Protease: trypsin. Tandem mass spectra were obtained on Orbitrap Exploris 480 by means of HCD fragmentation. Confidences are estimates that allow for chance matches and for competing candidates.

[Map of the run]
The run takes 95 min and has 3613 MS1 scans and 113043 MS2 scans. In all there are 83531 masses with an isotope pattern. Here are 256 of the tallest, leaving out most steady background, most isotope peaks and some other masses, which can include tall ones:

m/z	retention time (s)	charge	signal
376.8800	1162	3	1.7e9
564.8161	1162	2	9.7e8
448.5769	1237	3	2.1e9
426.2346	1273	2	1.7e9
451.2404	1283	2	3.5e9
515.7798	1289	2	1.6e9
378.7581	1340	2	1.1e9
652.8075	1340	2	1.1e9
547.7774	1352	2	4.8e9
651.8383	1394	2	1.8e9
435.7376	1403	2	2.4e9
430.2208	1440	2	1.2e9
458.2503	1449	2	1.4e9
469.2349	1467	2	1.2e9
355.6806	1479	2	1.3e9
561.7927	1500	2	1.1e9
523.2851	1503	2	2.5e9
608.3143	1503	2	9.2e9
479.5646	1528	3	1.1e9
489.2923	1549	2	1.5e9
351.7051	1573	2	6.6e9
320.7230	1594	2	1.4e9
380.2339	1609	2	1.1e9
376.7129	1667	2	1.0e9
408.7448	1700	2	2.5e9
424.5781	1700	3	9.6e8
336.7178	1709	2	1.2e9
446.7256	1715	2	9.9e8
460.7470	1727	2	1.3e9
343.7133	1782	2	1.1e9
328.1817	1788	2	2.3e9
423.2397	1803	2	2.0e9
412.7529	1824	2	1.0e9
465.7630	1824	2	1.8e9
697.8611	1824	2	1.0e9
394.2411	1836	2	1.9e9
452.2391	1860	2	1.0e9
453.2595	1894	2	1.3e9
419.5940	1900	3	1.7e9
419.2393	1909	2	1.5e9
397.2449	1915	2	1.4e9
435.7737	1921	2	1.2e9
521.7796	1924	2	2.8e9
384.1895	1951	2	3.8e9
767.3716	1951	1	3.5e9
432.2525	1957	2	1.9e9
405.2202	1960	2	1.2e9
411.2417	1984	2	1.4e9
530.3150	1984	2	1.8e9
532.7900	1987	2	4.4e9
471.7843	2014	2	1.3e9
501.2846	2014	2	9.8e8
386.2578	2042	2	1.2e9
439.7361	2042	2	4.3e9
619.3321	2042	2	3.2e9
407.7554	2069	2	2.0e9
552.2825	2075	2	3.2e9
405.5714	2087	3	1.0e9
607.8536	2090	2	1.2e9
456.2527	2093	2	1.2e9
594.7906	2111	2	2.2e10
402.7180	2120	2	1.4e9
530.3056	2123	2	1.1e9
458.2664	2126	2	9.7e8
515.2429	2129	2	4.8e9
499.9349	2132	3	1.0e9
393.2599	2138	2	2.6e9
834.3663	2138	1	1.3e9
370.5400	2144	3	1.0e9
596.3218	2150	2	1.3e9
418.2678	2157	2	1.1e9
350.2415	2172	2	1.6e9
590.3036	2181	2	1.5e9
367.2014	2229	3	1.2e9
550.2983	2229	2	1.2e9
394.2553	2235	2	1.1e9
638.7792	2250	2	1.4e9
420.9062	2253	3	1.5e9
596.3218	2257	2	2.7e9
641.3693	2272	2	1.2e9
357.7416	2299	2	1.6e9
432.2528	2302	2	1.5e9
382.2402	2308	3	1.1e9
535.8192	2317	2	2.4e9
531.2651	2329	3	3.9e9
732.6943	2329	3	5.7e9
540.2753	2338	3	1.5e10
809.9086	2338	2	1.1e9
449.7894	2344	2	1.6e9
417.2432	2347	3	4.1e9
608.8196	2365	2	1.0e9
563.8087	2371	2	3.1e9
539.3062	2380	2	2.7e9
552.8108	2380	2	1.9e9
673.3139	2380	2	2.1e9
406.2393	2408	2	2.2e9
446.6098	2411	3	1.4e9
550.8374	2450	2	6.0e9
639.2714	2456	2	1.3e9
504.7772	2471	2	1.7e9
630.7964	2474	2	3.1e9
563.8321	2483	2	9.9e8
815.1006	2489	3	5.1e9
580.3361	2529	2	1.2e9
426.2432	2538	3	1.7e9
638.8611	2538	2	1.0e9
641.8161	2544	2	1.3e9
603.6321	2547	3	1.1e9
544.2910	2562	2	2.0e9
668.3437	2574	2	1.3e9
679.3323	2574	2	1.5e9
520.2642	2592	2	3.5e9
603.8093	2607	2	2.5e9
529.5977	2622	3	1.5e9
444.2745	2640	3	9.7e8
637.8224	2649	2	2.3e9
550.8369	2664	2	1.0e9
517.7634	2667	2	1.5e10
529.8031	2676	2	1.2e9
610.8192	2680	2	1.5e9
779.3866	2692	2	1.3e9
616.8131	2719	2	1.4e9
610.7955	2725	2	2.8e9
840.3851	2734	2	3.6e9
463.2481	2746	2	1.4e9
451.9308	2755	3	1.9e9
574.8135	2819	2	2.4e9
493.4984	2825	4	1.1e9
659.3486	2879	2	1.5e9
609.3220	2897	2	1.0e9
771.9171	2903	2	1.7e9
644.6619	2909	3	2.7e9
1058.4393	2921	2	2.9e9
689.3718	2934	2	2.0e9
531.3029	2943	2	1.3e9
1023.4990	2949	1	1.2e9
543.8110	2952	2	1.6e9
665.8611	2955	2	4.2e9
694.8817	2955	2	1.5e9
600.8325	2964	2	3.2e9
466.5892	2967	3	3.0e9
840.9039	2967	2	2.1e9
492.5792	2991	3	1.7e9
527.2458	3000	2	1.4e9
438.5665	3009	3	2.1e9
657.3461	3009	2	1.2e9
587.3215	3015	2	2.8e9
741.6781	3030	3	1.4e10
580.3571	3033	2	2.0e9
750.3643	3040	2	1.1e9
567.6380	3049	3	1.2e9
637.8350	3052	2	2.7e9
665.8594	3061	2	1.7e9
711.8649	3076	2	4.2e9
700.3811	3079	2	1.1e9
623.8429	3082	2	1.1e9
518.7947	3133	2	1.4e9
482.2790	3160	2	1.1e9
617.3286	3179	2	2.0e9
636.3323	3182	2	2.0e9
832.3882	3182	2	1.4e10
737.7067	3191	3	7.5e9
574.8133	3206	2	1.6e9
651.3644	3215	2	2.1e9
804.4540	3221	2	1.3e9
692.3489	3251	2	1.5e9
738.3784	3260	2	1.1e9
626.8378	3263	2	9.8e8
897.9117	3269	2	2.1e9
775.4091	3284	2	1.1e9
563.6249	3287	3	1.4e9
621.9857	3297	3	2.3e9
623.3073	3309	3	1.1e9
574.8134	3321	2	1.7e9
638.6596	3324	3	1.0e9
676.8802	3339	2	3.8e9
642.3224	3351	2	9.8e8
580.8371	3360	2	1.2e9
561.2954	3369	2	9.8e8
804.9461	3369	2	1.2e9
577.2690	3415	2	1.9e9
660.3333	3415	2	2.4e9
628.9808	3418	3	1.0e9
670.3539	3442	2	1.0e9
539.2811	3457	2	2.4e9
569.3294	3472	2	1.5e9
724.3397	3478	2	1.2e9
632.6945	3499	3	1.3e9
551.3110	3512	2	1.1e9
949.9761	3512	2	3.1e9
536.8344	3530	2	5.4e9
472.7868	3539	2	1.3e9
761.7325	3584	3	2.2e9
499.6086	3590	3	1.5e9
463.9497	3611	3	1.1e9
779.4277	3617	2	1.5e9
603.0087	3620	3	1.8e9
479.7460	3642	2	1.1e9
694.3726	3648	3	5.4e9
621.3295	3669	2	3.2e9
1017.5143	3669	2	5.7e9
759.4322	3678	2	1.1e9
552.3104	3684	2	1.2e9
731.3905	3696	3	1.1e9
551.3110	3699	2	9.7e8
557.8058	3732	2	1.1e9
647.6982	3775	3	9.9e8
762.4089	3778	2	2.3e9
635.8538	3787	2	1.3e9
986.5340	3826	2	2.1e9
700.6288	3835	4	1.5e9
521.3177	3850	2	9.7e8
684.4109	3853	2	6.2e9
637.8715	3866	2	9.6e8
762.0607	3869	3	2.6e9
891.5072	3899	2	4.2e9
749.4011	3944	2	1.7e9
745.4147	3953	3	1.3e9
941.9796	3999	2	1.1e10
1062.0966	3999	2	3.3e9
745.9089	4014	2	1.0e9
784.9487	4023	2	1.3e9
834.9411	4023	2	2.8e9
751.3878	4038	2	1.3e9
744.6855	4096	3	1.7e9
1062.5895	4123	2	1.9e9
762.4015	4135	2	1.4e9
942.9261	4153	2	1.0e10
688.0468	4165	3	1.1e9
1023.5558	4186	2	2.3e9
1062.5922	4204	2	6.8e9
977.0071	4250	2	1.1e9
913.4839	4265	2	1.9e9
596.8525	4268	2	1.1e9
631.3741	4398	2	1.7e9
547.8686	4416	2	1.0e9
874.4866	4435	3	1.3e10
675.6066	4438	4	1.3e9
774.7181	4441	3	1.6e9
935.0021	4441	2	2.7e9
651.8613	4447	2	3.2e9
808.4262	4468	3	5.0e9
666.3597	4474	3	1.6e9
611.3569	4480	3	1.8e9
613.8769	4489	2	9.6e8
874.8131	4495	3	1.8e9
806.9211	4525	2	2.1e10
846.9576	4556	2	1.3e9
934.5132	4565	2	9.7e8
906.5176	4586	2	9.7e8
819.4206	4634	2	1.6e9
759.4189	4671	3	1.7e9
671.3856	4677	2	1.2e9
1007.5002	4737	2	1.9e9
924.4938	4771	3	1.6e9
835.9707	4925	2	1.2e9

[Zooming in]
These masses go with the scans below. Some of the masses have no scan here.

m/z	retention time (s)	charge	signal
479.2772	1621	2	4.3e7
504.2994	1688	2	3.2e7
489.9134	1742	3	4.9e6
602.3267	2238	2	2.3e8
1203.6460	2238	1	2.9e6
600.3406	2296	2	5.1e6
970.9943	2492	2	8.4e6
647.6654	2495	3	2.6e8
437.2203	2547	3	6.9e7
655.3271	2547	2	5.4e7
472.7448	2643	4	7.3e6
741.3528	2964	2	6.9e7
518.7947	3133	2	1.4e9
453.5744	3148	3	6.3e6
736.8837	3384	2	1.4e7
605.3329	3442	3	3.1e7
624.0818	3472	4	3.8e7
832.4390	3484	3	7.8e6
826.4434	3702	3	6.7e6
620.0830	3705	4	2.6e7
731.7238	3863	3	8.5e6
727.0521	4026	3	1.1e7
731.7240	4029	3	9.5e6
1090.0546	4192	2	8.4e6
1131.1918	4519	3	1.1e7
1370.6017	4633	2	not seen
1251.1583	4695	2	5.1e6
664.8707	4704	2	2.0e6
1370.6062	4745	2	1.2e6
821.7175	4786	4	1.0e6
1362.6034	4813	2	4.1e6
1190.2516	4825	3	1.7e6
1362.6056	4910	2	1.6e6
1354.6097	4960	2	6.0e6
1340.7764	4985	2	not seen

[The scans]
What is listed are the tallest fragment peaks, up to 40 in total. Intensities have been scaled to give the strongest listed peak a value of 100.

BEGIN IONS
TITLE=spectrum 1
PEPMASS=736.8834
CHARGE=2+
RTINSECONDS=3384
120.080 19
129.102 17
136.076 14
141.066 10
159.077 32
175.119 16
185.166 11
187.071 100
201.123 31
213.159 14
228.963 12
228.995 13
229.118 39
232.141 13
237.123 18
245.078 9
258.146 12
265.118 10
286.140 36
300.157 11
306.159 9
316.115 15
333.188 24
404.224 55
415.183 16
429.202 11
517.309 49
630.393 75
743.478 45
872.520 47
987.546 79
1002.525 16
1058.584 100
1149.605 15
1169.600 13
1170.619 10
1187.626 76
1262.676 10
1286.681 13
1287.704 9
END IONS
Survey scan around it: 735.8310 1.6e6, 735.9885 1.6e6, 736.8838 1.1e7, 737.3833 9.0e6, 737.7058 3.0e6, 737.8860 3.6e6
Annotated peaks: 159.077 a2, 175.119 y1, 187.071 b2, 201.123 internal-EV-CO, 229.118 internal-EV, 232.141 y2, 245.078 internal-DE, 258.146 a3, 286.140 b3, 300.157 internal-VEA, 316.115 internal-EAD, 333.188 y3, 404.224 y4, 415.183 b4, 517.309 y5, 630.393 y6, 743.478 y7, 872.520 y8, 987.546 y9, 1058.584 y10, 1187.626 y11
Suggested sequence: GEVEADEILLATGR
Certainty: 99%
Other contenders: none found

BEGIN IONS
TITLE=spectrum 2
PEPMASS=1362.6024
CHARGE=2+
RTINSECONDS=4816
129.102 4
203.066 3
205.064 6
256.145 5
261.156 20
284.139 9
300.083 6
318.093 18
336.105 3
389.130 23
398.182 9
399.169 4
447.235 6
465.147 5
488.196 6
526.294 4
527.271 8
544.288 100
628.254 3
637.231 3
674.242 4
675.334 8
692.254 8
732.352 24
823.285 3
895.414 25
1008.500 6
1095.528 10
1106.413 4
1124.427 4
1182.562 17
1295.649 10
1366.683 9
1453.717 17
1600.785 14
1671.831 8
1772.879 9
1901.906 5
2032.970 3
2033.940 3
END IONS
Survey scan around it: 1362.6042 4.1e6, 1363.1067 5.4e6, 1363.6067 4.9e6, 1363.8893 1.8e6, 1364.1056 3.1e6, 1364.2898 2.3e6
Annotated peaks: 129.102 y1-H2O, 203.066 b2, 205.064 internal-GM[Oxidation], 256.145 internal-PW-CO, 261.156 y2, 284.139 internal-PW, 300.083 b3-H2O, 318.093 b3, 336.105 internal-GM[Oxidation]M, 389.130 b4, 398.182 internal-PWN, 447.235 y3, 465.147 internal-GM[Oxidation]ME, 488.196 b5, 544.288 y4, 628.254 b7-CH4SO, 674.242 b7-H2O, 675.334 y5, 692.254 b7, 732.352 y6, 823.285 b8, 895.414 y7, 1008.500 y8, 1095.528 y9, 1106.413 b11-H2O, 1124.427 b11, 1182.562 y10, 1295.649 y11, 1366.683 y12, 1453.717 y13, 1600.785 y14, 1671.831 y15, 1772.879 y16, 1901.906 y17, 2032.970 y18
Suggested sequence: DSDAVGM[Oxidation]METAFSALSSIYGMPWNK
Certainty: 99%
Other contenders: none found

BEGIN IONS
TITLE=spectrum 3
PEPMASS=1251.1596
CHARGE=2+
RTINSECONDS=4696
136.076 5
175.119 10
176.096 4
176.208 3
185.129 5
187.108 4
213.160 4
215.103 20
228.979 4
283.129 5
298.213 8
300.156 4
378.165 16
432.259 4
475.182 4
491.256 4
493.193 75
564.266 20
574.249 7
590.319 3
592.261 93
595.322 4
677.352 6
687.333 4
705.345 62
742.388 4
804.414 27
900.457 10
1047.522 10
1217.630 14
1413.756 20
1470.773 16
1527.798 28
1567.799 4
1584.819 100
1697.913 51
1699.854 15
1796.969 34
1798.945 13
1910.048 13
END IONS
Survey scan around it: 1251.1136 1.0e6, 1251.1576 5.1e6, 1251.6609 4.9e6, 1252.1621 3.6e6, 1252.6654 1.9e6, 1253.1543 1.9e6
Annotated peaks: 136.076 imm Y, 175.119 y1, 213.160 internal-VI, 432.259 y4, 475.182 b4-H2O, 493.193 b4, 564.266 a5, 574.249 b5-H2O, 592.261 b5, 595.322 y5, 677.352 a6, 687.333 b6-H2O, 705.345 b6, 742.388 y6, 804.414 b7, 900.457 y8, 1047.522 y9, 1217.630 y11, 1413.756 y13, 1470.773 y14, 1527.798 y15, 1567.799 y16-NH3, 1584.819 y16, 1697.913 y17, 1796.969 y18, 1910.048 y19
Suggested sequence: AEYEVIVIGGGPVGLFGTFYSGLR
Certainty: 99%
Other contenders: none found

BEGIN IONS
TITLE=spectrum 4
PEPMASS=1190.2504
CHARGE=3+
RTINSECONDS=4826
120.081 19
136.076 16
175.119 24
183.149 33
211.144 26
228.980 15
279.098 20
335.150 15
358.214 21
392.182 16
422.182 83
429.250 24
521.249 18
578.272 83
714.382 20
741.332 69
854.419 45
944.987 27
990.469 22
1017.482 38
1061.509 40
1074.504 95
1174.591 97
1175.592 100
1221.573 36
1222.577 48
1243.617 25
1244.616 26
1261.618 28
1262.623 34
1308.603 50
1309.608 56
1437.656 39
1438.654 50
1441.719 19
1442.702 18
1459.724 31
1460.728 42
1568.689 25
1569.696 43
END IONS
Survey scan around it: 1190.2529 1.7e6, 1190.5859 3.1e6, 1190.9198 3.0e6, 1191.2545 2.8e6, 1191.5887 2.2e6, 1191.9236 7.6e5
Annotated peaks: 136.076 imm Y, 175.119 y1, 1437.656 y13, 1438.654 y13 iso1, 1441.719 y27(2+), 1459.724 b14, 1460.728 b14 iso1
Suggested sequence: LGIETGDYIELTGPSGTALLQ[Deamidated]AMPAYDISDGEIR at M+1
Certainty: 35%
Other contenders: ITKPIDPPEVWGSGISYEM[Oxidation]ARERYSEENVAK at M+1, 5%; anything else, 60%

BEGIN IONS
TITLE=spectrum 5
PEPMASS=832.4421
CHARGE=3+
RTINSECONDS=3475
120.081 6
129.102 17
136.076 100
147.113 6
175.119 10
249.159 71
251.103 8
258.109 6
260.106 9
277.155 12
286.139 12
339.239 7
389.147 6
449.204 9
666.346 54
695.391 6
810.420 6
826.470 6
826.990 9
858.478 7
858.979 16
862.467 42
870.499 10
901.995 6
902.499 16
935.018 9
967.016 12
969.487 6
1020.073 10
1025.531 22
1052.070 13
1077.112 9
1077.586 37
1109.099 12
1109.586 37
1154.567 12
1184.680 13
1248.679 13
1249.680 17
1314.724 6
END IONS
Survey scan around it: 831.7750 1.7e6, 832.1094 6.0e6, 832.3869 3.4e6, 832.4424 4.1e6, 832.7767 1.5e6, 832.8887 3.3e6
Annotated peaks: 120.081 imm F, 136.076 imm Y, 175.119 y1, 249.159 a2, 277.155 b2, 286.139 internal-IDG, 339.239 internal-PLK, 449.204 b4, 695.391 y5, 810.420 y6, 858.478 y14(2+), 858.979 y14(2+) iso1, 901.995 y15(2+), 902.499 y15(2+) iso1, 1184.680 y10-CH4SO, 1248.679 y10, 1249.680 y10 iso1
Suggested sequence: YIDGLESPLKEPNKVDM[Oxidation]IIFR at M+2
Certainty: 55%
Other contenders: YIDGLESPLKEPN[Deamidated]KVDM[Oxidation]IIFR at M+1, 35%

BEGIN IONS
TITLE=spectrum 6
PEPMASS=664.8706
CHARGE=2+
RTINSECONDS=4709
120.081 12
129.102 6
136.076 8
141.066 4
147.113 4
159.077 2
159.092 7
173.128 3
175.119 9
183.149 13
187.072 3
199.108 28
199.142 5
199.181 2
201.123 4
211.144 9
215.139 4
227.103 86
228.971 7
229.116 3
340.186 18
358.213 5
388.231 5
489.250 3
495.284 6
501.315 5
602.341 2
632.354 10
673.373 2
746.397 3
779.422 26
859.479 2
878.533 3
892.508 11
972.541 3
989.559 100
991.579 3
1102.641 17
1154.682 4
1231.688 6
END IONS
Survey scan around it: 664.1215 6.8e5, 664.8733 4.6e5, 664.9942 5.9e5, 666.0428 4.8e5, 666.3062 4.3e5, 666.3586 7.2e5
Annotated peaks: 120.081 imm F, 175.119 y1, 183.149 internal-LP-CO, 199.108 a2, 211.144 internal-LP, 227.103 b2, 340.186 b3, 358.213 internal-PIF, 388.231 y4, 489.250 internal-PIFM, 495.284 y9(2+), 501.315 y5, 602.341 internal-PIFML, 632.354 y6, 673.373 internal-PIFMLA, 779.422 y7, 892.508 y8, 972.541 y9-NH3, 989.559 y9, 1102.641 y10, 1231.688 y11
Suggested sequence: PELPIFMLAAAR
Certainty: 99%
Other contenders: none found

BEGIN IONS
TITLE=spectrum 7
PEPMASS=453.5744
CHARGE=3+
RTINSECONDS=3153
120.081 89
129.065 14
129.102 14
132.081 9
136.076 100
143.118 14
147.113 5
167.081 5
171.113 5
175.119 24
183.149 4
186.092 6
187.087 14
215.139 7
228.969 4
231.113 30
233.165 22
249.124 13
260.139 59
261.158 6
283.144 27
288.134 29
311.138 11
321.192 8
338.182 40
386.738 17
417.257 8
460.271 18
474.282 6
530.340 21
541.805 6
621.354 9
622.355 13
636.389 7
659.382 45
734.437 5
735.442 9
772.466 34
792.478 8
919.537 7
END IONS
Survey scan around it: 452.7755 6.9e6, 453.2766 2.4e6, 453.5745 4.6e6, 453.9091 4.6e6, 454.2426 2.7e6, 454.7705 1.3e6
Annotated peaks: 120.081 imm F, 136.076 imm Y, 175.119 y1, 233.165 internal-FL-CO, 249.124 a2, 261.158 internal-FL, 283.144 internal-FY-CO, 311.138 internal-FY, 321.192 y5-H2O(2+), 386.738 y6(2+), 417.257 y3, 460.271 y7(2+), 530.340 y4, 541.805 y8(2+), 659.382 y5, 772.466 y6, 919.537 y7
Suggested sequence: EFYFLELNKR
Certainty: 90%
Other contenders: EFYFLEINKR, 10%

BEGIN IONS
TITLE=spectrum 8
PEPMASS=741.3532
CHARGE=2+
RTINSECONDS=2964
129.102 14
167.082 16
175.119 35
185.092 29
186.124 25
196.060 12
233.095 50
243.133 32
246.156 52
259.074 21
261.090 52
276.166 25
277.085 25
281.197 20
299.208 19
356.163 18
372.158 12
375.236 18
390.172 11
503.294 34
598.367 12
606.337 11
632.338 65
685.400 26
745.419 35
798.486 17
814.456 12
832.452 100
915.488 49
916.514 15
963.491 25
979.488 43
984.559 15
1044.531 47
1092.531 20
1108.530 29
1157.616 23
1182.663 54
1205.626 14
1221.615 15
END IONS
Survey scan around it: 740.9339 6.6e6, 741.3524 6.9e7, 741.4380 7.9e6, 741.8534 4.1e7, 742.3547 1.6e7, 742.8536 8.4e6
Annotated peaks: nothing assigned
Suggested sequence: unassigned

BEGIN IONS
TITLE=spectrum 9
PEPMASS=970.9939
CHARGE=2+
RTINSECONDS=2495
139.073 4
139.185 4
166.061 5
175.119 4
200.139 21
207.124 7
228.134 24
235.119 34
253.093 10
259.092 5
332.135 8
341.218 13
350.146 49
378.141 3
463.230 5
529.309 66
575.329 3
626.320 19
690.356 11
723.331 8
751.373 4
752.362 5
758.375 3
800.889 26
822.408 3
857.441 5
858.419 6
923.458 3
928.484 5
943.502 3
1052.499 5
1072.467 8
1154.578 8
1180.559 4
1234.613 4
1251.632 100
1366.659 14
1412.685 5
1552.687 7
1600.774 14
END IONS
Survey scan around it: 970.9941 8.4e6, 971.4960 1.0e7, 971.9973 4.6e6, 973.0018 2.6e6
Annotated peaks: 175.119 y1, 200.139 a2, 207.124 internal-PH-CO, 228.134 b2, 235.119 internal-PH, 253.093 internal-HD, 341.218 b3, 350.146 internal-PHD, 463.230 internal-LPHD, 529.309 y5, 575.329 b5, 626.320 y12(2+), 690.356 b6, 752.362 y14(2+), 758.375 y7, 800.889 y15(2+), 857.441 y8, 928.484 y9, 1154.578 y11, 1234.613 y12-NH3, 1251.632 y12, 1366.659 y13, 1412.685 b13, 1600.774 y15
Suggested sequence: NLLPHDPPEAVNDPSGIR
Certainty: 99%
Other contenders: none found

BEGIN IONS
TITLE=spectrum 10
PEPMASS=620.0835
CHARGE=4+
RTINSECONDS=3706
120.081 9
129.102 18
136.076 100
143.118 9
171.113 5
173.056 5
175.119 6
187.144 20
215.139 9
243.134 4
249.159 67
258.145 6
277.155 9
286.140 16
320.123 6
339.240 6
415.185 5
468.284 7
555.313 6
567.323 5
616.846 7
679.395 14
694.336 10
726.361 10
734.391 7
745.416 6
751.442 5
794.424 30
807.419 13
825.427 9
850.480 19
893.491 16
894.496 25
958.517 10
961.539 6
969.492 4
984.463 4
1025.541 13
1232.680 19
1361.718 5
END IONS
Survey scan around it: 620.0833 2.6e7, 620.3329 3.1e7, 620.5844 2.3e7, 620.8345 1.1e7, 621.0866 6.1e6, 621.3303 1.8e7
Annotated peaks: 120.081 imm F, 136.076 imm Y, 143.118 internal-GL-CO, 171.113 internal-GL, 173.056 internal-DG, 175.119 y1, 215.139 internal-LE-CO, 243.134 internal-LE, 249.159 a2, 258.145 internal-KE, 277.155 b2, 286.140 internal-IDG, 339.240 internal-PLK, 415.185 internal-DGLE, 468.284 internal-PLKE, 567.323 y14(3+), 616.846 y10(2+), 679.395 y5, 734.391 y19(3+), 745.416 y12(2+), 794.424 y6, 850.480 y14(2+), 893.491 y7, 958.517 y16(2+), 1232.680 y10, 1361.718 y11
Suggested sequence: YIDGLESPLKEPNKVDMIIFR
Certainty: 99%
Other contenders: none found

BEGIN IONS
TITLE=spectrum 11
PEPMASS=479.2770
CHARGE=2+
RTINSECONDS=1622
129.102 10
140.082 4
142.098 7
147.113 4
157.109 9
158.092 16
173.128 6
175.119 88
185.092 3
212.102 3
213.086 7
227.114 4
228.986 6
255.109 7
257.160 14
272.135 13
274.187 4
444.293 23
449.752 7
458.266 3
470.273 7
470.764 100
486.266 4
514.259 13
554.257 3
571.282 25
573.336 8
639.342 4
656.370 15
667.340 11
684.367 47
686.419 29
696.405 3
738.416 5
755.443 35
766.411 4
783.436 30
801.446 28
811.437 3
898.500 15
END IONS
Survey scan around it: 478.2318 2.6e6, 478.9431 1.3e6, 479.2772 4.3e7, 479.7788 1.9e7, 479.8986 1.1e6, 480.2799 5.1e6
Annotated peaks: 157.109 y1-H2O, 158.092 y1-NH3, 175.119 y1, 255.109 b2-NH3, 257.160 y2-NH3, 272.135 b2, 274.187 y2, 444.293 y4, 470.273 parent-H2O(2+), 470.764 parent-NH3(2+), 486.266 a4, 514.259 b4, 554.257 b5-NH3, 571.282 b5, 573.336 y5, 656.370 a6, 667.340 b6-NH3, 684.367 b6, 686.419 y6, 755.443 a7, 766.411 b7-NH3, 783.436 b7, 801.446 y7
Suggested sequence: RDLEGLVR
Certainty: 99%
Other contenders: none found

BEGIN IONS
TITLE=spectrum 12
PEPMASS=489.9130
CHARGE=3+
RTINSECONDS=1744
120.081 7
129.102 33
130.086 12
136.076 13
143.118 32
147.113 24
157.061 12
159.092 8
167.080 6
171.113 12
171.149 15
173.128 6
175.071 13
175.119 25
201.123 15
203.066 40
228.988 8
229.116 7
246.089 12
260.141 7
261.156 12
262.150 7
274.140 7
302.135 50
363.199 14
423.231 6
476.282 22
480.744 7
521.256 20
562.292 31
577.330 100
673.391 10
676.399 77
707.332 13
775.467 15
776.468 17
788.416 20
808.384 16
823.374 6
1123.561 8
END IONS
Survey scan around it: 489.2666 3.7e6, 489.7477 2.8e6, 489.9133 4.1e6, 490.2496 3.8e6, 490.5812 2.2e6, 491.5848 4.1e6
Annotated peaks: 129.102 y1-H2O, 130.086 y1-NH3, 147.113 y1, 246.089 b3, 562.292 y11(2+), 1123.561 y11
Suggested sequence: MGGVPSGEHGIGIEK
Certainty: 60%
Other contenders: anything else, 40%
Likely also present: SDVVTLTSR, charge 2, m/z 489.27; its peaks: 175.119 y1, 203.066 b2, 262.150 y2, 302.135 b3, 363.199 y3, 476.282 y4, 577.330 y5, 676.399 y6, 775.467 y7

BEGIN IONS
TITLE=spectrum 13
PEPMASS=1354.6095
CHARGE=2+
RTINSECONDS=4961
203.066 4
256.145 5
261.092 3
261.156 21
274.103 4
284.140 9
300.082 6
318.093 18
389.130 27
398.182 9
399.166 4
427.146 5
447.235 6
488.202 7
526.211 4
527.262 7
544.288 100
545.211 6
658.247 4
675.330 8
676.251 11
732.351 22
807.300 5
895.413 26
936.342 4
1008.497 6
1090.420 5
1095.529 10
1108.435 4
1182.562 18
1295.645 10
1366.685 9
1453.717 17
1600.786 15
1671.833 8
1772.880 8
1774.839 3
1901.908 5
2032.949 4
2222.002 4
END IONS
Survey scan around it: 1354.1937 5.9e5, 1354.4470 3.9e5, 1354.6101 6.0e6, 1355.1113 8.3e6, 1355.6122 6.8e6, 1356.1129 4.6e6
Relative to scan 2, this peptide measures about 15.99 Da lighter. Recurring here: that scan's y11, y12, y13, y14, y15, y16, y17 and y18. Moved by the same mass: scan 2's b8 to 807.300, b11 to 1108.435.
Annotated peaks: 203.066 b2, 256.145 internal-PW-CO, 261.092 internal-ME, 261.156 y2, 274.103 internal-SDA, 284.140 internal-PW, 300.082 b3-H2O, 318.093 b3, 389.130 b4, 398.182 internal-PWN, 447.235 y3, 488.202 b5, 527.262 y4-NH3, 544.288 y4, 658.247 b7-H2O, 675.330 y5, 732.351 y6, 807.300 b8, 895.413 y7, 936.342 b9, 1008.497 y8, 1090.420 b11-H2O, 1095.529 y9, 1108.435 b11, 1182.562 y10, 1295.645 y11, 1366.685 y12, 1453.717 y13, 1600.786 y14, 1671.833 y15, 1772.880 y16, 1901.908 y17, 2032.949 y18
Suggested sequence: DSDAVGMMETAFSALSSIYGMPWNK
Certainty: 99%
Other contenders: none found

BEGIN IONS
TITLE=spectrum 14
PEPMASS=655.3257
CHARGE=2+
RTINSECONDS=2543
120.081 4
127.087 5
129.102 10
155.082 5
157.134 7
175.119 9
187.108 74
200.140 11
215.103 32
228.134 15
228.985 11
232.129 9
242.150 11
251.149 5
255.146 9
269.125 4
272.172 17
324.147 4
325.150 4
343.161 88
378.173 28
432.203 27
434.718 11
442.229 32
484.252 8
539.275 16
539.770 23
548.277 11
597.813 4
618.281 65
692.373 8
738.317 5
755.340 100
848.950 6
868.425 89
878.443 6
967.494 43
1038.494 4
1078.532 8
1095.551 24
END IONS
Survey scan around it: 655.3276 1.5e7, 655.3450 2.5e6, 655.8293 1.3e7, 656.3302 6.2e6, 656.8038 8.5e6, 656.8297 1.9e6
Annotated peaks: 175.119 y1, 187.108 a2, 200.140 internal-VQ-CO, 215.103 b2, 228.134 internal-VQ, 251.149 internal-LH, 255.146 y2-NH3, 272.172 y2, 324.147 internal-HW, 325.150 b3-H2O, 343.161 b3, 378.173 y5(2+), 432.203 y3, 434.718 y6(2+), 442.229 b4, 484.252 y7(2+), 539.770 y8-NH3(2+), 548.277 y8(2+), 597.813 y9(2+), 618.281 y4, 692.373 b6, 738.317 y5-NH3, 755.340 y5, 868.425 y6, 967.494 y7, 1078.532 y8-NH3, 1095.551 y8
Suggested sequence: DVQVLHWC[Carbamidomethyl]PR
Certainty: 99%
Other contenders: none found

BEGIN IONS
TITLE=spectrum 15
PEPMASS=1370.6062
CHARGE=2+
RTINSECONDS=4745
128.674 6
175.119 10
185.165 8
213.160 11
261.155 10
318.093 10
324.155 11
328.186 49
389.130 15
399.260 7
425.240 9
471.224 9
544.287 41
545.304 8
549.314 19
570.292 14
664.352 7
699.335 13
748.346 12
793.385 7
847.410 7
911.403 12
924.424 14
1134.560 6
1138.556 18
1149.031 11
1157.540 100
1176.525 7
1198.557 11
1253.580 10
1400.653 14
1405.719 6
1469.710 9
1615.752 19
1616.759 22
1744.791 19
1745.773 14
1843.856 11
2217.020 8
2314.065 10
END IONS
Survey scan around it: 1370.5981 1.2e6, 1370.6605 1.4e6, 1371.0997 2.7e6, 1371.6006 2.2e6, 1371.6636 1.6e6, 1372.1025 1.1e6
Relative to scan 2, this peptide measures about 16.01 Da heavier. The peaks in common include scan 2's b3, b4, y2 and y4. Moved by the same mass: scan 2's y6 to 748.346, y7 to 911.403, y10 to 1198.557, y13 to 1469.710, y14 to 1616.759.
Annotated peaks: 261.155 y2, 318.093 b3, 389.130 b4, 544.287 y4, 748.346 y6, 847.410 y7-CH4SO, 911.403 y7, 1134.560 y10-CH4SO, 1198.557 y10, 1405.719 y13-CH4SO, 1469.710 y13, 1616.759 y14
Suggested sequence: DSDAVGMM[Oxidation]ETAFSALSSIYGM[Oxidation]PWNK
Certainty: 50%
Other contenders: DSDAVGM[Oxidation]METAFSALSSIYGM[Oxidation]PWNK, 40%

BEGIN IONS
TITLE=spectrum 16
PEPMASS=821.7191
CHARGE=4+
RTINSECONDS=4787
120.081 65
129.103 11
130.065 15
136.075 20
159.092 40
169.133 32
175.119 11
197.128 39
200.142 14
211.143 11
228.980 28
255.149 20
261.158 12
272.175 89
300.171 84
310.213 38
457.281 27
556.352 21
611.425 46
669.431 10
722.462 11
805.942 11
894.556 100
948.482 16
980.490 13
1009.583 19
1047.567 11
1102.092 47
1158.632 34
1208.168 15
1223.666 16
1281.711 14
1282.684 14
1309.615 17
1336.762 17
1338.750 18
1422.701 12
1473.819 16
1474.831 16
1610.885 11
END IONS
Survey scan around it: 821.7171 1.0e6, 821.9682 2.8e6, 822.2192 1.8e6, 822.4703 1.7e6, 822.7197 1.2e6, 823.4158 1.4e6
Annotated peaks: 120.081 imm F, 136.075 imm Y, 159.092 imm W, 169.133 internal-PV-CO, 175.119 y1, 197.128 internal-PV, 211.143 internal-IP, 261.158 internal-LF, 272.175 a2, 300.171 b2, 310.213 internal-IPV, 457.281 internal-PVLF, 556.352 internal-PVLFV, 611.425 y5, 669.431 internal-PVLFVL, 722.462 b6, 805.942 y13(2+), 894.556 y7, 1009.583 y8, 1102.092 y19(2+), 1158.632 y20(2+), 1208.168 y21(2+), 1223.666 y10, 1281.711 y22(2+), 1336.762 y11, 1473.819 y12, 1474.831 y12 iso1, 1610.885 y13
Suggested sequence: WLIPVLFVLGSSVYVHHIVDDPWPLILR
Certainty: 90%
Other contenders: none found

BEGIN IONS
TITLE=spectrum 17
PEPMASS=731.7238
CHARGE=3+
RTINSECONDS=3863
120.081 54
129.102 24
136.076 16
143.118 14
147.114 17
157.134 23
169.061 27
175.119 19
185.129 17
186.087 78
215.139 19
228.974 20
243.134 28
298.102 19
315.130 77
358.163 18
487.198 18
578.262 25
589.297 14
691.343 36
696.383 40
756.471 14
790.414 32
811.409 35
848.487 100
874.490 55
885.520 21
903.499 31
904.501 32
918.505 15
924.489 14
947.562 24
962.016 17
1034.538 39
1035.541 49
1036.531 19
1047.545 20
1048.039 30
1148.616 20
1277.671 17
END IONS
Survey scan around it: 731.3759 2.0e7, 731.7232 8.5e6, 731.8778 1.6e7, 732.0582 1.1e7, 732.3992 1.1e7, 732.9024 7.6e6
Annotated peaks: 120.081 imm F, 129.102 a2, 175.119 y1, 696.383 y6, 811.409 y7, 874.490 y16(2+), 924.489 y8, 1047.545 y20(2+), 1048.039 y20(2+) iso1
Suggested sequence: VGDSSPIIK[Methyl]DGSVIDGGFFIR
Certainty: 20%
Other contenders: VGDSSPIIKD[Methyl]GSVIDGGFFIR, 15%; anything else, 65%

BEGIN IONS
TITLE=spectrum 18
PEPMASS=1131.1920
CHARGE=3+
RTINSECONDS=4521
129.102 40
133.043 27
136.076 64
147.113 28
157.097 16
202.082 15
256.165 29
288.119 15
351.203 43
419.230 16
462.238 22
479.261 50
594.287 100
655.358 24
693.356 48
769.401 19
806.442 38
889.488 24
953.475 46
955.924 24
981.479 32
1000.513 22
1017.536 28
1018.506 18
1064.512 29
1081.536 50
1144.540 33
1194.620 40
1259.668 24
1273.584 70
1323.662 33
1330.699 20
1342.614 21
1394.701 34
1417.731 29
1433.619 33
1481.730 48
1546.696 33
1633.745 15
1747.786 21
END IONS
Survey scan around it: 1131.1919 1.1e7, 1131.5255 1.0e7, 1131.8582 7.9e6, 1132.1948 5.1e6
Annotated peaks: 129.102 a2, 133.043 imm C(cam), 136.076 imm Y, 147.113 y1, 157.097 b2, 256.165 b3, 288.119 internal-SAE, 351.203 y3, 419.230 b4, 462.238 y4-NH3, 479.261 y4, 594.287 y5, 693.356 y6, 806.442 y7
Suggested sequence: GVVYIHGGPDYEC[Carbamidomethyl]LSN[Deamidated]YSAEIQMLVDQGFK at M+1
Certainty: 75%
Other contenders: GVVYIHGGPDYEC[Carbamidomethyl]LSNYSAEIQ[Deamidated]MLVDQGFK at M+1, 10%; anything else, 15%

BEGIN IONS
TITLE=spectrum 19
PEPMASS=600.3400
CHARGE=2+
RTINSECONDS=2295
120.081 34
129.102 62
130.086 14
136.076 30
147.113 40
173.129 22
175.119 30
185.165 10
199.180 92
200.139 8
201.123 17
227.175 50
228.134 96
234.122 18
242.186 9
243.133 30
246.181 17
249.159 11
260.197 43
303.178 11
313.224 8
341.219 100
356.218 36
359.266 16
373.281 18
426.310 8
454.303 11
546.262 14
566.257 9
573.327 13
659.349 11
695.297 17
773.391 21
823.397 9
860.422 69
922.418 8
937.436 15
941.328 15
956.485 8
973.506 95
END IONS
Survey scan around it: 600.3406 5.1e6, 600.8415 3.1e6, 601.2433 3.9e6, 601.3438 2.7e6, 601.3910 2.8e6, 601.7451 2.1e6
Annotated peaks: 175.119 y1, 199.180 a2, 227.175 b2, 303.178 y2, 546.262 y4, 659.349 y5, 773.391 y6, 860.422 y7, 956.485 y8-NH3, 973.506 y8
Suggested sequence: LILSNLNEQR
Certainty: 99%
Other contenders: none found

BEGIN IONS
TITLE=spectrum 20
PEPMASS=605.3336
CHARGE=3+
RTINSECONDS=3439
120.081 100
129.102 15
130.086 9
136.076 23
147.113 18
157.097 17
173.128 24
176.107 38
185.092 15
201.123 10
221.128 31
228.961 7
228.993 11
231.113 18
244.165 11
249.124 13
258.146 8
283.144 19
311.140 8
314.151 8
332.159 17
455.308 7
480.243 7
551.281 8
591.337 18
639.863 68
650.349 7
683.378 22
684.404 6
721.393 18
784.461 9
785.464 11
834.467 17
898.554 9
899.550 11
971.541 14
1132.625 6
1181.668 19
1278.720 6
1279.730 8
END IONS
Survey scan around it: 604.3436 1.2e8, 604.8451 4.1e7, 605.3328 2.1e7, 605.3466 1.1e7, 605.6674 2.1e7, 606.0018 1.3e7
Annotated peaks: 120.081 imm F, 129.102 y1-H2O, 130.086 y1-NH3, 147.113 y1, 157.097 internal-SP-CO, 173.128 internal-TV-CO, 185.092 internal-SP, 201.123 internal-TV, 221.128 a2, 231.113 b2-H2O, 249.124 b2, 258.146 y2-H2O, 332.159 b3-H2O, 480.243 y4, 551.281 y5, 591.337 y11(2+), 639.863 y12(2+), 650.349 y6, 683.378 y13(2+), 721.393 y7, 834.467 y8, 1181.668 y11, 1278.720 y12, 1279.730 y12 iso1
Suggested sequence: FTTVSPPLHIAVAGFEK
Certainty: 99%
Other contenders: none found

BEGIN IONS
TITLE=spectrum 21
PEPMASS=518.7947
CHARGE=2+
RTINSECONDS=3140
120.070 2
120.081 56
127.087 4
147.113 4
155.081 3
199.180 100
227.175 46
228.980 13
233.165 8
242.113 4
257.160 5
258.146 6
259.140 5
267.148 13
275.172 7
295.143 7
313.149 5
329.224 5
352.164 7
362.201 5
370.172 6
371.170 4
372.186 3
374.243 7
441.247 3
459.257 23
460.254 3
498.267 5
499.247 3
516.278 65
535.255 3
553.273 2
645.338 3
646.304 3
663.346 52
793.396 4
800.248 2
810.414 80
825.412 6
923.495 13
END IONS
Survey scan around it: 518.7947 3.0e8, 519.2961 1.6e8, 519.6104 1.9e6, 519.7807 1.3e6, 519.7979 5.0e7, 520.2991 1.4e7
Annotated peaks: 120.081 imm F, 127.087 internal-GP-CO, 147.113 y1, 155.081 internal-GP, 199.180 a2, 227.175 b2, 242.113 internal-GPS, 257.160 y2-H2O, 258.146 y2-NH3, 267.148 internal-FF-CO, 275.172 y2, 295.143 internal-FF, 313.149 internal-PSQ, 352.164 internal-FFG, 362.201 y3, 370.172 internal-GPSQ, 374.243 b3, 441.247 y4-H2O, 459.257 y4, 498.267 y5-H2O, 499.247 y5-NH3, 516.278 y5, 645.338 y6-H2O, 663.346 y6, 810.414 y7, 923.495 y8
Suggested sequence: LLFFGPSQK
Certainty: 99%
Other contenders: none found

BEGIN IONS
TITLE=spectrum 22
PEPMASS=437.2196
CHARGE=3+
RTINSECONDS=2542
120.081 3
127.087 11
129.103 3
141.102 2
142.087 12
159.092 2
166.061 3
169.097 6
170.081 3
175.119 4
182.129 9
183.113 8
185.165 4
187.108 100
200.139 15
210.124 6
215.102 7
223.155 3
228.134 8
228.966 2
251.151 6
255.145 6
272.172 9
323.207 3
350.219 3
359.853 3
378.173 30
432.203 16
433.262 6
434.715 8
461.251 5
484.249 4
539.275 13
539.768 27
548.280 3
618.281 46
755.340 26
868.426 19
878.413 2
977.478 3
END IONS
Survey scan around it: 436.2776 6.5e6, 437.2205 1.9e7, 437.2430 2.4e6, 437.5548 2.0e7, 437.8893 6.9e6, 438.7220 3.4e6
The same neutral mass as scan 14, in a different charge state and at about the same time. The peaks in common include that scan's y3, y4, y5, y5(2+), y6, y6(2+), y7(2+) and y8(2+).
Annotated peaks: 159.092 imm W, 175.119 y1, 187.108 a2, 200.139 internal-VQ-CO, 215.102 b2, 223.155 internal-LH-CO, 228.134 internal-VQ, 251.151 internal-LH, 255.145 y2-NH3, 272.172 y2, 350.219 internal-VLH, 378.173 y5(2+), 432.203 y3, 434.715 y6(2+), 484.249 y7(2+), 539.768 y8-NH3(2+), 548.280 y8(2+), 618.281 y4, 755.340 y5, 868.426 y6
Suggested sequence: DVQVLHWC[Carbamidomethyl]PR
Certainty: 99%
Other contenders: none found

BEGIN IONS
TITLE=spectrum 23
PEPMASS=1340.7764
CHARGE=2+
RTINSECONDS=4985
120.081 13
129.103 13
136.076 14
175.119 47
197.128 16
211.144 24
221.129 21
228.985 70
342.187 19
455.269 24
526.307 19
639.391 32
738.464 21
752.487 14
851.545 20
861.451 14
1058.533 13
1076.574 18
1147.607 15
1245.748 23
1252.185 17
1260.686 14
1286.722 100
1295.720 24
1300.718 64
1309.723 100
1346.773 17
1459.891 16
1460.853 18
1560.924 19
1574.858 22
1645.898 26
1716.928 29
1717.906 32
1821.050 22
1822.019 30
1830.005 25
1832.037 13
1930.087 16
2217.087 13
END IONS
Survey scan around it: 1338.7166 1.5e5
Annotated peaks: 175.119 y1, 211.144 b2, 342.187 b3, 455.269 b4, 526.307 internal-PMIIA, 639.391 b6, 851.545 b8, 1076.574 y11, 1147.607 y12, 1260.686 y13, 1574.858 y16, 1645.898 y17, 1716.928 y18, 1830.005 y19
Suggested sequence: IPMIIALVLAANSLLASNIGTTLGSAR
Certainty: 98%
Other contenders: none found

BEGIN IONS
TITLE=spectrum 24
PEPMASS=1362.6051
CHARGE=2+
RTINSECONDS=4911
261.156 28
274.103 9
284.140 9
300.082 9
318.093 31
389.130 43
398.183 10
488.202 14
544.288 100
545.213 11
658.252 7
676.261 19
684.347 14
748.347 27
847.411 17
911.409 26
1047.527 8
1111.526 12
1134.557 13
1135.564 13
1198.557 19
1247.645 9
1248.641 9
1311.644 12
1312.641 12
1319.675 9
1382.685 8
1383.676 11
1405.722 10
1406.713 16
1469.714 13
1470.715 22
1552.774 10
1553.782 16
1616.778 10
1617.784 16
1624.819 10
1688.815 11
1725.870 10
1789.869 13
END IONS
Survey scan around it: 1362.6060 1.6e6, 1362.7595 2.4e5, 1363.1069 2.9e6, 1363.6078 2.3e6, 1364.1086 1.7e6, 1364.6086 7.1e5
The same precursor as scan 2, but 2 min later. A modification may sit on another residue here, which would move the fragments between the two sites. Recurring here: scan 2's b3, b4, b5, y2 and y4.
Annotated peaks: 261.156 y2, 274.103 internal-SDA, 284.140 internal-PW, 300.082 b3-H2O, 318.093 b3, 389.130 b4, 398.183 internal-PWN, 488.202 b5, 544.288 y4, 658.252 b7-H2O, 676.261 b7, 684.347 y6-CH4SO, 748.347 y6, 847.411 y7-CH4SO, 911.409 y7, 1047.527 y9-CH4SO, 1111.526 y9, 1134.557 y10-CH4SO, 1135.564 y10-CH4SO iso1, 1198.557 y10, 1247.645 y11-CH4SO, 1248.641 y11-CH4SO iso1, 1311.644 y11, 1312.641 y11 iso1, 1382.685 y12, 1383.676 y12 iso1, 1469.714 y13, 1470.715 y13 iso1, 1552.774 y14-CH4SO, 1553.782 y14-CH4SO iso1, 1616.778 y14, 1617.784 y14 iso1
Suggested sequence: DSDAVGMMETAFSALSSIYGM[Oxidation]PWNK
Certainty: 99%
Other contenders: none found

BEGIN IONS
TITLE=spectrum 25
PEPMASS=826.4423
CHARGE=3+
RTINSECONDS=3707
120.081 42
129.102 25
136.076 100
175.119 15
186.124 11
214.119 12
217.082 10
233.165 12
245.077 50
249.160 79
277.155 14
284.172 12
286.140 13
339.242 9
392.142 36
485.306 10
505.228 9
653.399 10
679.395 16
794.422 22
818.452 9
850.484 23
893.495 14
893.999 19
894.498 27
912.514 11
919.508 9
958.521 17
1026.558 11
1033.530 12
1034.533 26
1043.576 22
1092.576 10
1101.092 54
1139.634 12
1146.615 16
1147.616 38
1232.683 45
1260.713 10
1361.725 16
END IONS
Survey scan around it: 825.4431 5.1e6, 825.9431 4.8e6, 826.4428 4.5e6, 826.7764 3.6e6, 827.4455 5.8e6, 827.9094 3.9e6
The same neutral mass as scan 10, in a different charge state and at about the same time. Recurring here: that scan's y1, y5, y6, y7, y10, y11, y14(2+) and y16(2+).
Annotated peaks: 120.081 imm F, 136.076 imm Y, 175.119 y1, 217.082 internal-ES, 249.160 a2, 277.155 b2, 286.140 internal-IDG, 339.242 internal-PLK, 679.395 y5, 794.422 y6, 850.484 y14(2+), 893.495 y7, 893.999 y15(2+), 894.498 y15(2+) iso1, 958.521 y16(2+), 1043.576 y18(2+), 1092.576 y19-NH3(2+), 1101.092 y19(2+), 1232.683 y10, 1361.725 y11
Suggested sequence: YIDGLESPLKEPNKVDMIIFR
Certainty: 99%
Other contenders: none found

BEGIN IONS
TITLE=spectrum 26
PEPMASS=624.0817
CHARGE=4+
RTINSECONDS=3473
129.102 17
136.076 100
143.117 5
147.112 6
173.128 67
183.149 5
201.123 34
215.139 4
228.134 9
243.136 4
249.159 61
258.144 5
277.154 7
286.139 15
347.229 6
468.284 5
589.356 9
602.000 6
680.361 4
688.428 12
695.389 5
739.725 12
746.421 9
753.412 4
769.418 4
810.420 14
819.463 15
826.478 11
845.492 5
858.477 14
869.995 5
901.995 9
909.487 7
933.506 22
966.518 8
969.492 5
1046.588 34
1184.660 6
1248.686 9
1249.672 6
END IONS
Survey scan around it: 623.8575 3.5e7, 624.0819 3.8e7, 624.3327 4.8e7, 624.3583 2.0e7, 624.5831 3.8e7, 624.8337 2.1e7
Against scan 25, this peptide measures about 15.99 Da heavier. Recurring here: scan 25's b2. Moved by the same mass, divided by the ion's charge: scan 25's y5 to 695.389, y6 to 810.420, y7 to 909.487, y10 to 1248.686, y14(2+) to 858.477.
Annotated peaks: 136.076 imm Y, 215.139 internal-LE-CO, 243.136 internal-LE, 249.159 a2, 258.144 internal-KE, 277.154 b2, 286.139 internal-IDG, 468.284 internal-PLKE, 680.361 y11-H2O(2+), 695.389 y5, 739.725 y19(3+), 746.421 y6-CH4SO, 753.412 y12(2+), 810.420 y6, 826.478 y14-CH4SO(2+), 845.492 y7-CH4SO, 858.477 y14(2+), 869.995 y15-CH4SO(2+), 901.995 y15(2+), 909.487 y7, 966.518 y16(2+), 1248.686 y10
Suggested sequence: YIDGLESPLKEPNKVDM[Oxidation]IIFR
Certainty: 90%
Other contenders: none found

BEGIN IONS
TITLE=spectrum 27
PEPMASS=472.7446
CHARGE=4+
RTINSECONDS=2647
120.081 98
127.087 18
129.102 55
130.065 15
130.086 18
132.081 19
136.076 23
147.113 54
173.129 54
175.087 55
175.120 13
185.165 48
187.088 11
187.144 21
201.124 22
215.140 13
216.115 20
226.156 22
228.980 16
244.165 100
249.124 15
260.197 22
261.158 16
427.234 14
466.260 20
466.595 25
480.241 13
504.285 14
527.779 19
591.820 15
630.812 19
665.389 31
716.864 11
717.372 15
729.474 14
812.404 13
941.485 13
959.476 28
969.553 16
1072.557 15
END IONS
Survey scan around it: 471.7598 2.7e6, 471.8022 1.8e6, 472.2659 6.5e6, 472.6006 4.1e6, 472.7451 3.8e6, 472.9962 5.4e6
Annotated peaks: 129.102 y1-H2O, 130.086 y1-NH3, 136.076 imm Y, 147.113 y1, 185.165 a2, 261.158 y2, 504.285 y4, 630.812 y10(2+), 716.864 y12(2+), 717.372 y12(2+) iso1
Suggested sequence: VIGWTAHVDEYLKDNK
Certainty: 90%
Other contenders: none found

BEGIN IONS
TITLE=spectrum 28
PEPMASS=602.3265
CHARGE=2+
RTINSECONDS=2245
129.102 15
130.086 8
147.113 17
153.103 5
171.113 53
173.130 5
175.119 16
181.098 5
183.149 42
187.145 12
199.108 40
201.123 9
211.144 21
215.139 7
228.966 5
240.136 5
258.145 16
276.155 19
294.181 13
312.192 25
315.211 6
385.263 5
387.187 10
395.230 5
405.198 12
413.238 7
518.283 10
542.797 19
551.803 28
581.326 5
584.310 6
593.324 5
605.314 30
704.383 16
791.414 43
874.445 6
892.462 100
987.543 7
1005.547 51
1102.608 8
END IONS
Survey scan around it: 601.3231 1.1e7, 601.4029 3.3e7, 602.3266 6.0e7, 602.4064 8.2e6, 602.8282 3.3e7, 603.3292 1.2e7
Annotated peaks: 129.102 y1-H2O, 130.086 y1-NH3, 147.113 y1, 171.113 a2, 173.130 internal-LS-CO, 181.098 b2-H2O, 183.149 internal-PL-CO, 199.108 b2, 201.123 internal-LS, 211.144 internal-PL, 258.145 y2-H2O, 276.155 y2, 294.181 b3-H2O, 312.192 b3, 387.187 y3-H2O, 405.198 y3, 518.283 y4, 542.797 y10-H2O(2+), 551.803 y10(2+), 581.326 b6-H2O, 593.324 parent-H2O(2+), 605.314 y5, 874.445 y8-H2O, 892.462 y8, 987.543 y9-H2O, 1005.547 y9, 1102.608 y10
Suggested sequence: TPLSSISLEEK
Certainty: 99%
Other contenders: none found

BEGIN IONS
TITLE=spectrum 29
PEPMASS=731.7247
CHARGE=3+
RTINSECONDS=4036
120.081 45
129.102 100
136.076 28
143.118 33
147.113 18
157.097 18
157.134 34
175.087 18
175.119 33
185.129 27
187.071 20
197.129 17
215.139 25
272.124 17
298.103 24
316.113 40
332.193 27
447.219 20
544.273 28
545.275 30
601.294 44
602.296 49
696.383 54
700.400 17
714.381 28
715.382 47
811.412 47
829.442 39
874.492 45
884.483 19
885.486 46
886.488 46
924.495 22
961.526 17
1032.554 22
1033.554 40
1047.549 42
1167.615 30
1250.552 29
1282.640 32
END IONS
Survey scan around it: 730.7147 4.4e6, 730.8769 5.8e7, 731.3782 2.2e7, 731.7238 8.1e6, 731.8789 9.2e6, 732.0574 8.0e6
Annotated peaks: 120.081 imm F, 129.102 a2, 157.097 b2, 175.119 y1, 272.124 b3, 696.383 y6, 811.412 y7, 874.492 y16(2+), 924.495 y8, 961.526 y18(2+), 1047.549 y20(2+), 1167.615 y11, 1282.640 y12
Suggested sequence: VGDSSPIIK[Methyl]DGSVIDGGFFIR
Certainty: 80%
Other contenders: anything else, 20%

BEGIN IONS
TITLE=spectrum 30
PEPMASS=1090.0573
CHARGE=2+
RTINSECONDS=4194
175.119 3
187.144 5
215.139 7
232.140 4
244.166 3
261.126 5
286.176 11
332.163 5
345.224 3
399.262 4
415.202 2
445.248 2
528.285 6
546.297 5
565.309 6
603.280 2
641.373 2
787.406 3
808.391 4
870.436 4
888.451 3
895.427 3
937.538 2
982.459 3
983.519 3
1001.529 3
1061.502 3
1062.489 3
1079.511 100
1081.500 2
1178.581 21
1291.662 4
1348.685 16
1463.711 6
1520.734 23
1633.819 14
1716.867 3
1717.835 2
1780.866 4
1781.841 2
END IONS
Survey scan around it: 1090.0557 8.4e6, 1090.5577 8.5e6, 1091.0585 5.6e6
Annotated peaks: 175.119 y1, 187.144 a2, 215.139 b2, 232.140 y2, 261.126 internal-LM[Oxidation], 286.176 b3, 332.163 internal-ALM[Oxidation], 345.224 y3, 399.262 b4, 445.248 internal-IALM[Oxidation], 528.285 b5-H2O, 546.297 b5, 565.309 y5, 641.373 b6-H2O, 808.391 y8, 870.436 b9-H2O, 888.451 b9, 895.427 y9, 937.538 b10-CH4SO, 982.459 y10, 983.519 b10-H2O, 1001.529 b10, 1061.502 y11-H2O, 1062.489 y11-NH3, 1079.511 y11, 1178.581 y12, 1291.662 y13, 1348.685 y14, 1463.711 y15, 1520.734 y16, 1633.819 y17, 1780.866 y18
Suggested sequence: TIALM[Oxidation]LGDGLVPSSGGEGYLGR
Certainty: 99%
Other contenders: none found

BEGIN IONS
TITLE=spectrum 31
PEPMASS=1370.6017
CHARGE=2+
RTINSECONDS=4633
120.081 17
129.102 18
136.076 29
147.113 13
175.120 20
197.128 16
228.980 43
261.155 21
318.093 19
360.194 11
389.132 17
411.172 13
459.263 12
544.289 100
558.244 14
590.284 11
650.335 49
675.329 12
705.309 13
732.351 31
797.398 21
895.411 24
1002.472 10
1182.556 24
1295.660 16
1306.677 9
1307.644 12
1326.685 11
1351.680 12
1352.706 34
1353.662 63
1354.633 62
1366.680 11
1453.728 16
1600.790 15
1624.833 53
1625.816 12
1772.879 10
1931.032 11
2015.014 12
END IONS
Compared with scan 24, the neutral mass is about 15.99 Da heavier. Recurring here: that scan's b3, b4, y2 and y4.
Annotated peaks: 120.081 imm F, 129.102 y1-H2O, 136.076 imm Y, 147.113 y1, 261.155 y2, 318.093 b3, 389.132 b4, 544.289 y4, 675.329 y5, 732.351 y6, 895.411 y7, 1182.556 y10, 1295.660 y11, 1366.680 y12, 1453.728 y13, 1600.790 y14, 1772.879 y16
Suggested sequence: DSDAVGM[Oxidation]M[Oxidation]ETAFSALSSIYGMPWNK
Certainty: 99%
Other contenders: none found

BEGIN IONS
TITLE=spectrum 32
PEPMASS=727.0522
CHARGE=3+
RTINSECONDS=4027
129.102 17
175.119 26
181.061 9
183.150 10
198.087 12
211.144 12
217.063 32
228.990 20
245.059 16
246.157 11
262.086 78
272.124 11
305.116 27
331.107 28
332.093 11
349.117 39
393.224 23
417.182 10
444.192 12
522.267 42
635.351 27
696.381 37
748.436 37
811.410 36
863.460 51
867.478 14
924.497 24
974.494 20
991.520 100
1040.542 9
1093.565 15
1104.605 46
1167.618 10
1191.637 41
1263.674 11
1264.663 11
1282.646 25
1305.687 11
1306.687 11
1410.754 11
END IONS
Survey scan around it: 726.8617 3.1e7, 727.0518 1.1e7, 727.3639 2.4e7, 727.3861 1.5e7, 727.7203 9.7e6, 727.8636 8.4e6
Annotated peaks: 129.102 a2, 175.119 y1, 272.124 b3, 696.381 y6, 811.410 y7, 867.478 y16(2+), 924.497 y8, 1040.542 y20(2+), 1093.565 y10-NH3, 1167.618 y11, 1282.646 y12
Suggested sequence: VGDSSPIIKDGSVIDGGFFIR
Certainty: 99%
Other contenders: none found
Likely also present: M[Oxidation]NSIQDLIEFAR, charge 2, m/z 726.86; its peaks: 246.157 y2, 262.086 b2, 349.117 b3, 393.224 y3, 522.267 y4, 635.351 y5, 748.436 y6, 863.460 y7, 991.520 y8, 1104.605 y9, 1191.637 y10, 1305.687 y11

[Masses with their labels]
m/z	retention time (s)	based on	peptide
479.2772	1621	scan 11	RDLEGLVR
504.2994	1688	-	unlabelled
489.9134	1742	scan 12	MGGVPSGEHGIGIEK (uncertain)
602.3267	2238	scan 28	TPLSSISLEEK
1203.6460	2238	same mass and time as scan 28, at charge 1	TPLSSISLEEK
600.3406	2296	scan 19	LILSNLNEQR
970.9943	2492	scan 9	NLLPHDPPEAVNDPSGIR
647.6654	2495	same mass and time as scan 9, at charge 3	NLLPHDPPEAVNDPSGIR
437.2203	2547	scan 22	DVQVLHWC[Carbamidomethyl]PR
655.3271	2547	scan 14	DVQVLHWC[Carbamidomethyl]PR
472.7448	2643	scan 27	VIGWTAHVDEYLKDNK
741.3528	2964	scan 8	unlabelled
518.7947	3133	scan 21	LLFFGPSQK
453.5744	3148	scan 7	EFYFLELNKR
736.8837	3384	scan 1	GEVEADEILLATGR
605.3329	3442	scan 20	FTTVSPPLHIAVAGFEK
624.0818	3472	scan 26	YIDGLESPLKEPNKVDM[Oxidation]IIFR
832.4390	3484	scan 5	YIDGLESPLKEPNKVDM[Oxidation]IIFR at M+2 (uncertain)
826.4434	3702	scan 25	YIDGLESPLKEPNKVDMIIFR
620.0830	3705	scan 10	YIDGLESPLKEPNKVDMIIFR
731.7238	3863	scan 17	VGDSSPIIK[Methyl]DGSVIDGGFFIR (only a guess)
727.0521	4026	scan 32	VGDSSPIIKDGSVIDGGFFIR
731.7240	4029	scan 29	VGDSSPIIK[Methyl]DGSVIDGGFFIR (uncertain)
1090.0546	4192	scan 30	TIALM[Oxidation]LGDGLVPSSGGEGYLGR
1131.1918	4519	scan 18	GVVYIHGGPDYEC[Carbamidomethyl]LSN[Deamidated]YSAEIQMLVDQGFK at M+1 (uncertain)
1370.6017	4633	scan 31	DSDAVGM[Oxidation]M[Oxidation]ETAFSALSSIYGMPWNK
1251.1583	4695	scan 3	AEYEVIVIGGGPVGLFGTFYSGLR
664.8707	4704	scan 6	PELPIFMLAAAR
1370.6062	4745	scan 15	DSDAVGMM[Oxidation]ETAFSALSSIYGM[Oxidation]PWNK (site uncertain)
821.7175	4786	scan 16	WLIPVLFVLGSSVYVHHIVDDPWPLILR
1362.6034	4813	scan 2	DSDAVGM[Oxidation]METAFSALSSIYGMPWNK
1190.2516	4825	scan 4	LGIETGDYIELTGPSGTALLQ[Deamidated]AMPAYDISDGEIR at M+1 (only a guess)
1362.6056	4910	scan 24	DSDAVGMMETAFSALSSIYGM[Oxidation]PWNK
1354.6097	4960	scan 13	DSDAVGMMETAFSALSSIYGMPWNK
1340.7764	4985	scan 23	IPMIIALVLAANSLLASNIGTTLGSAR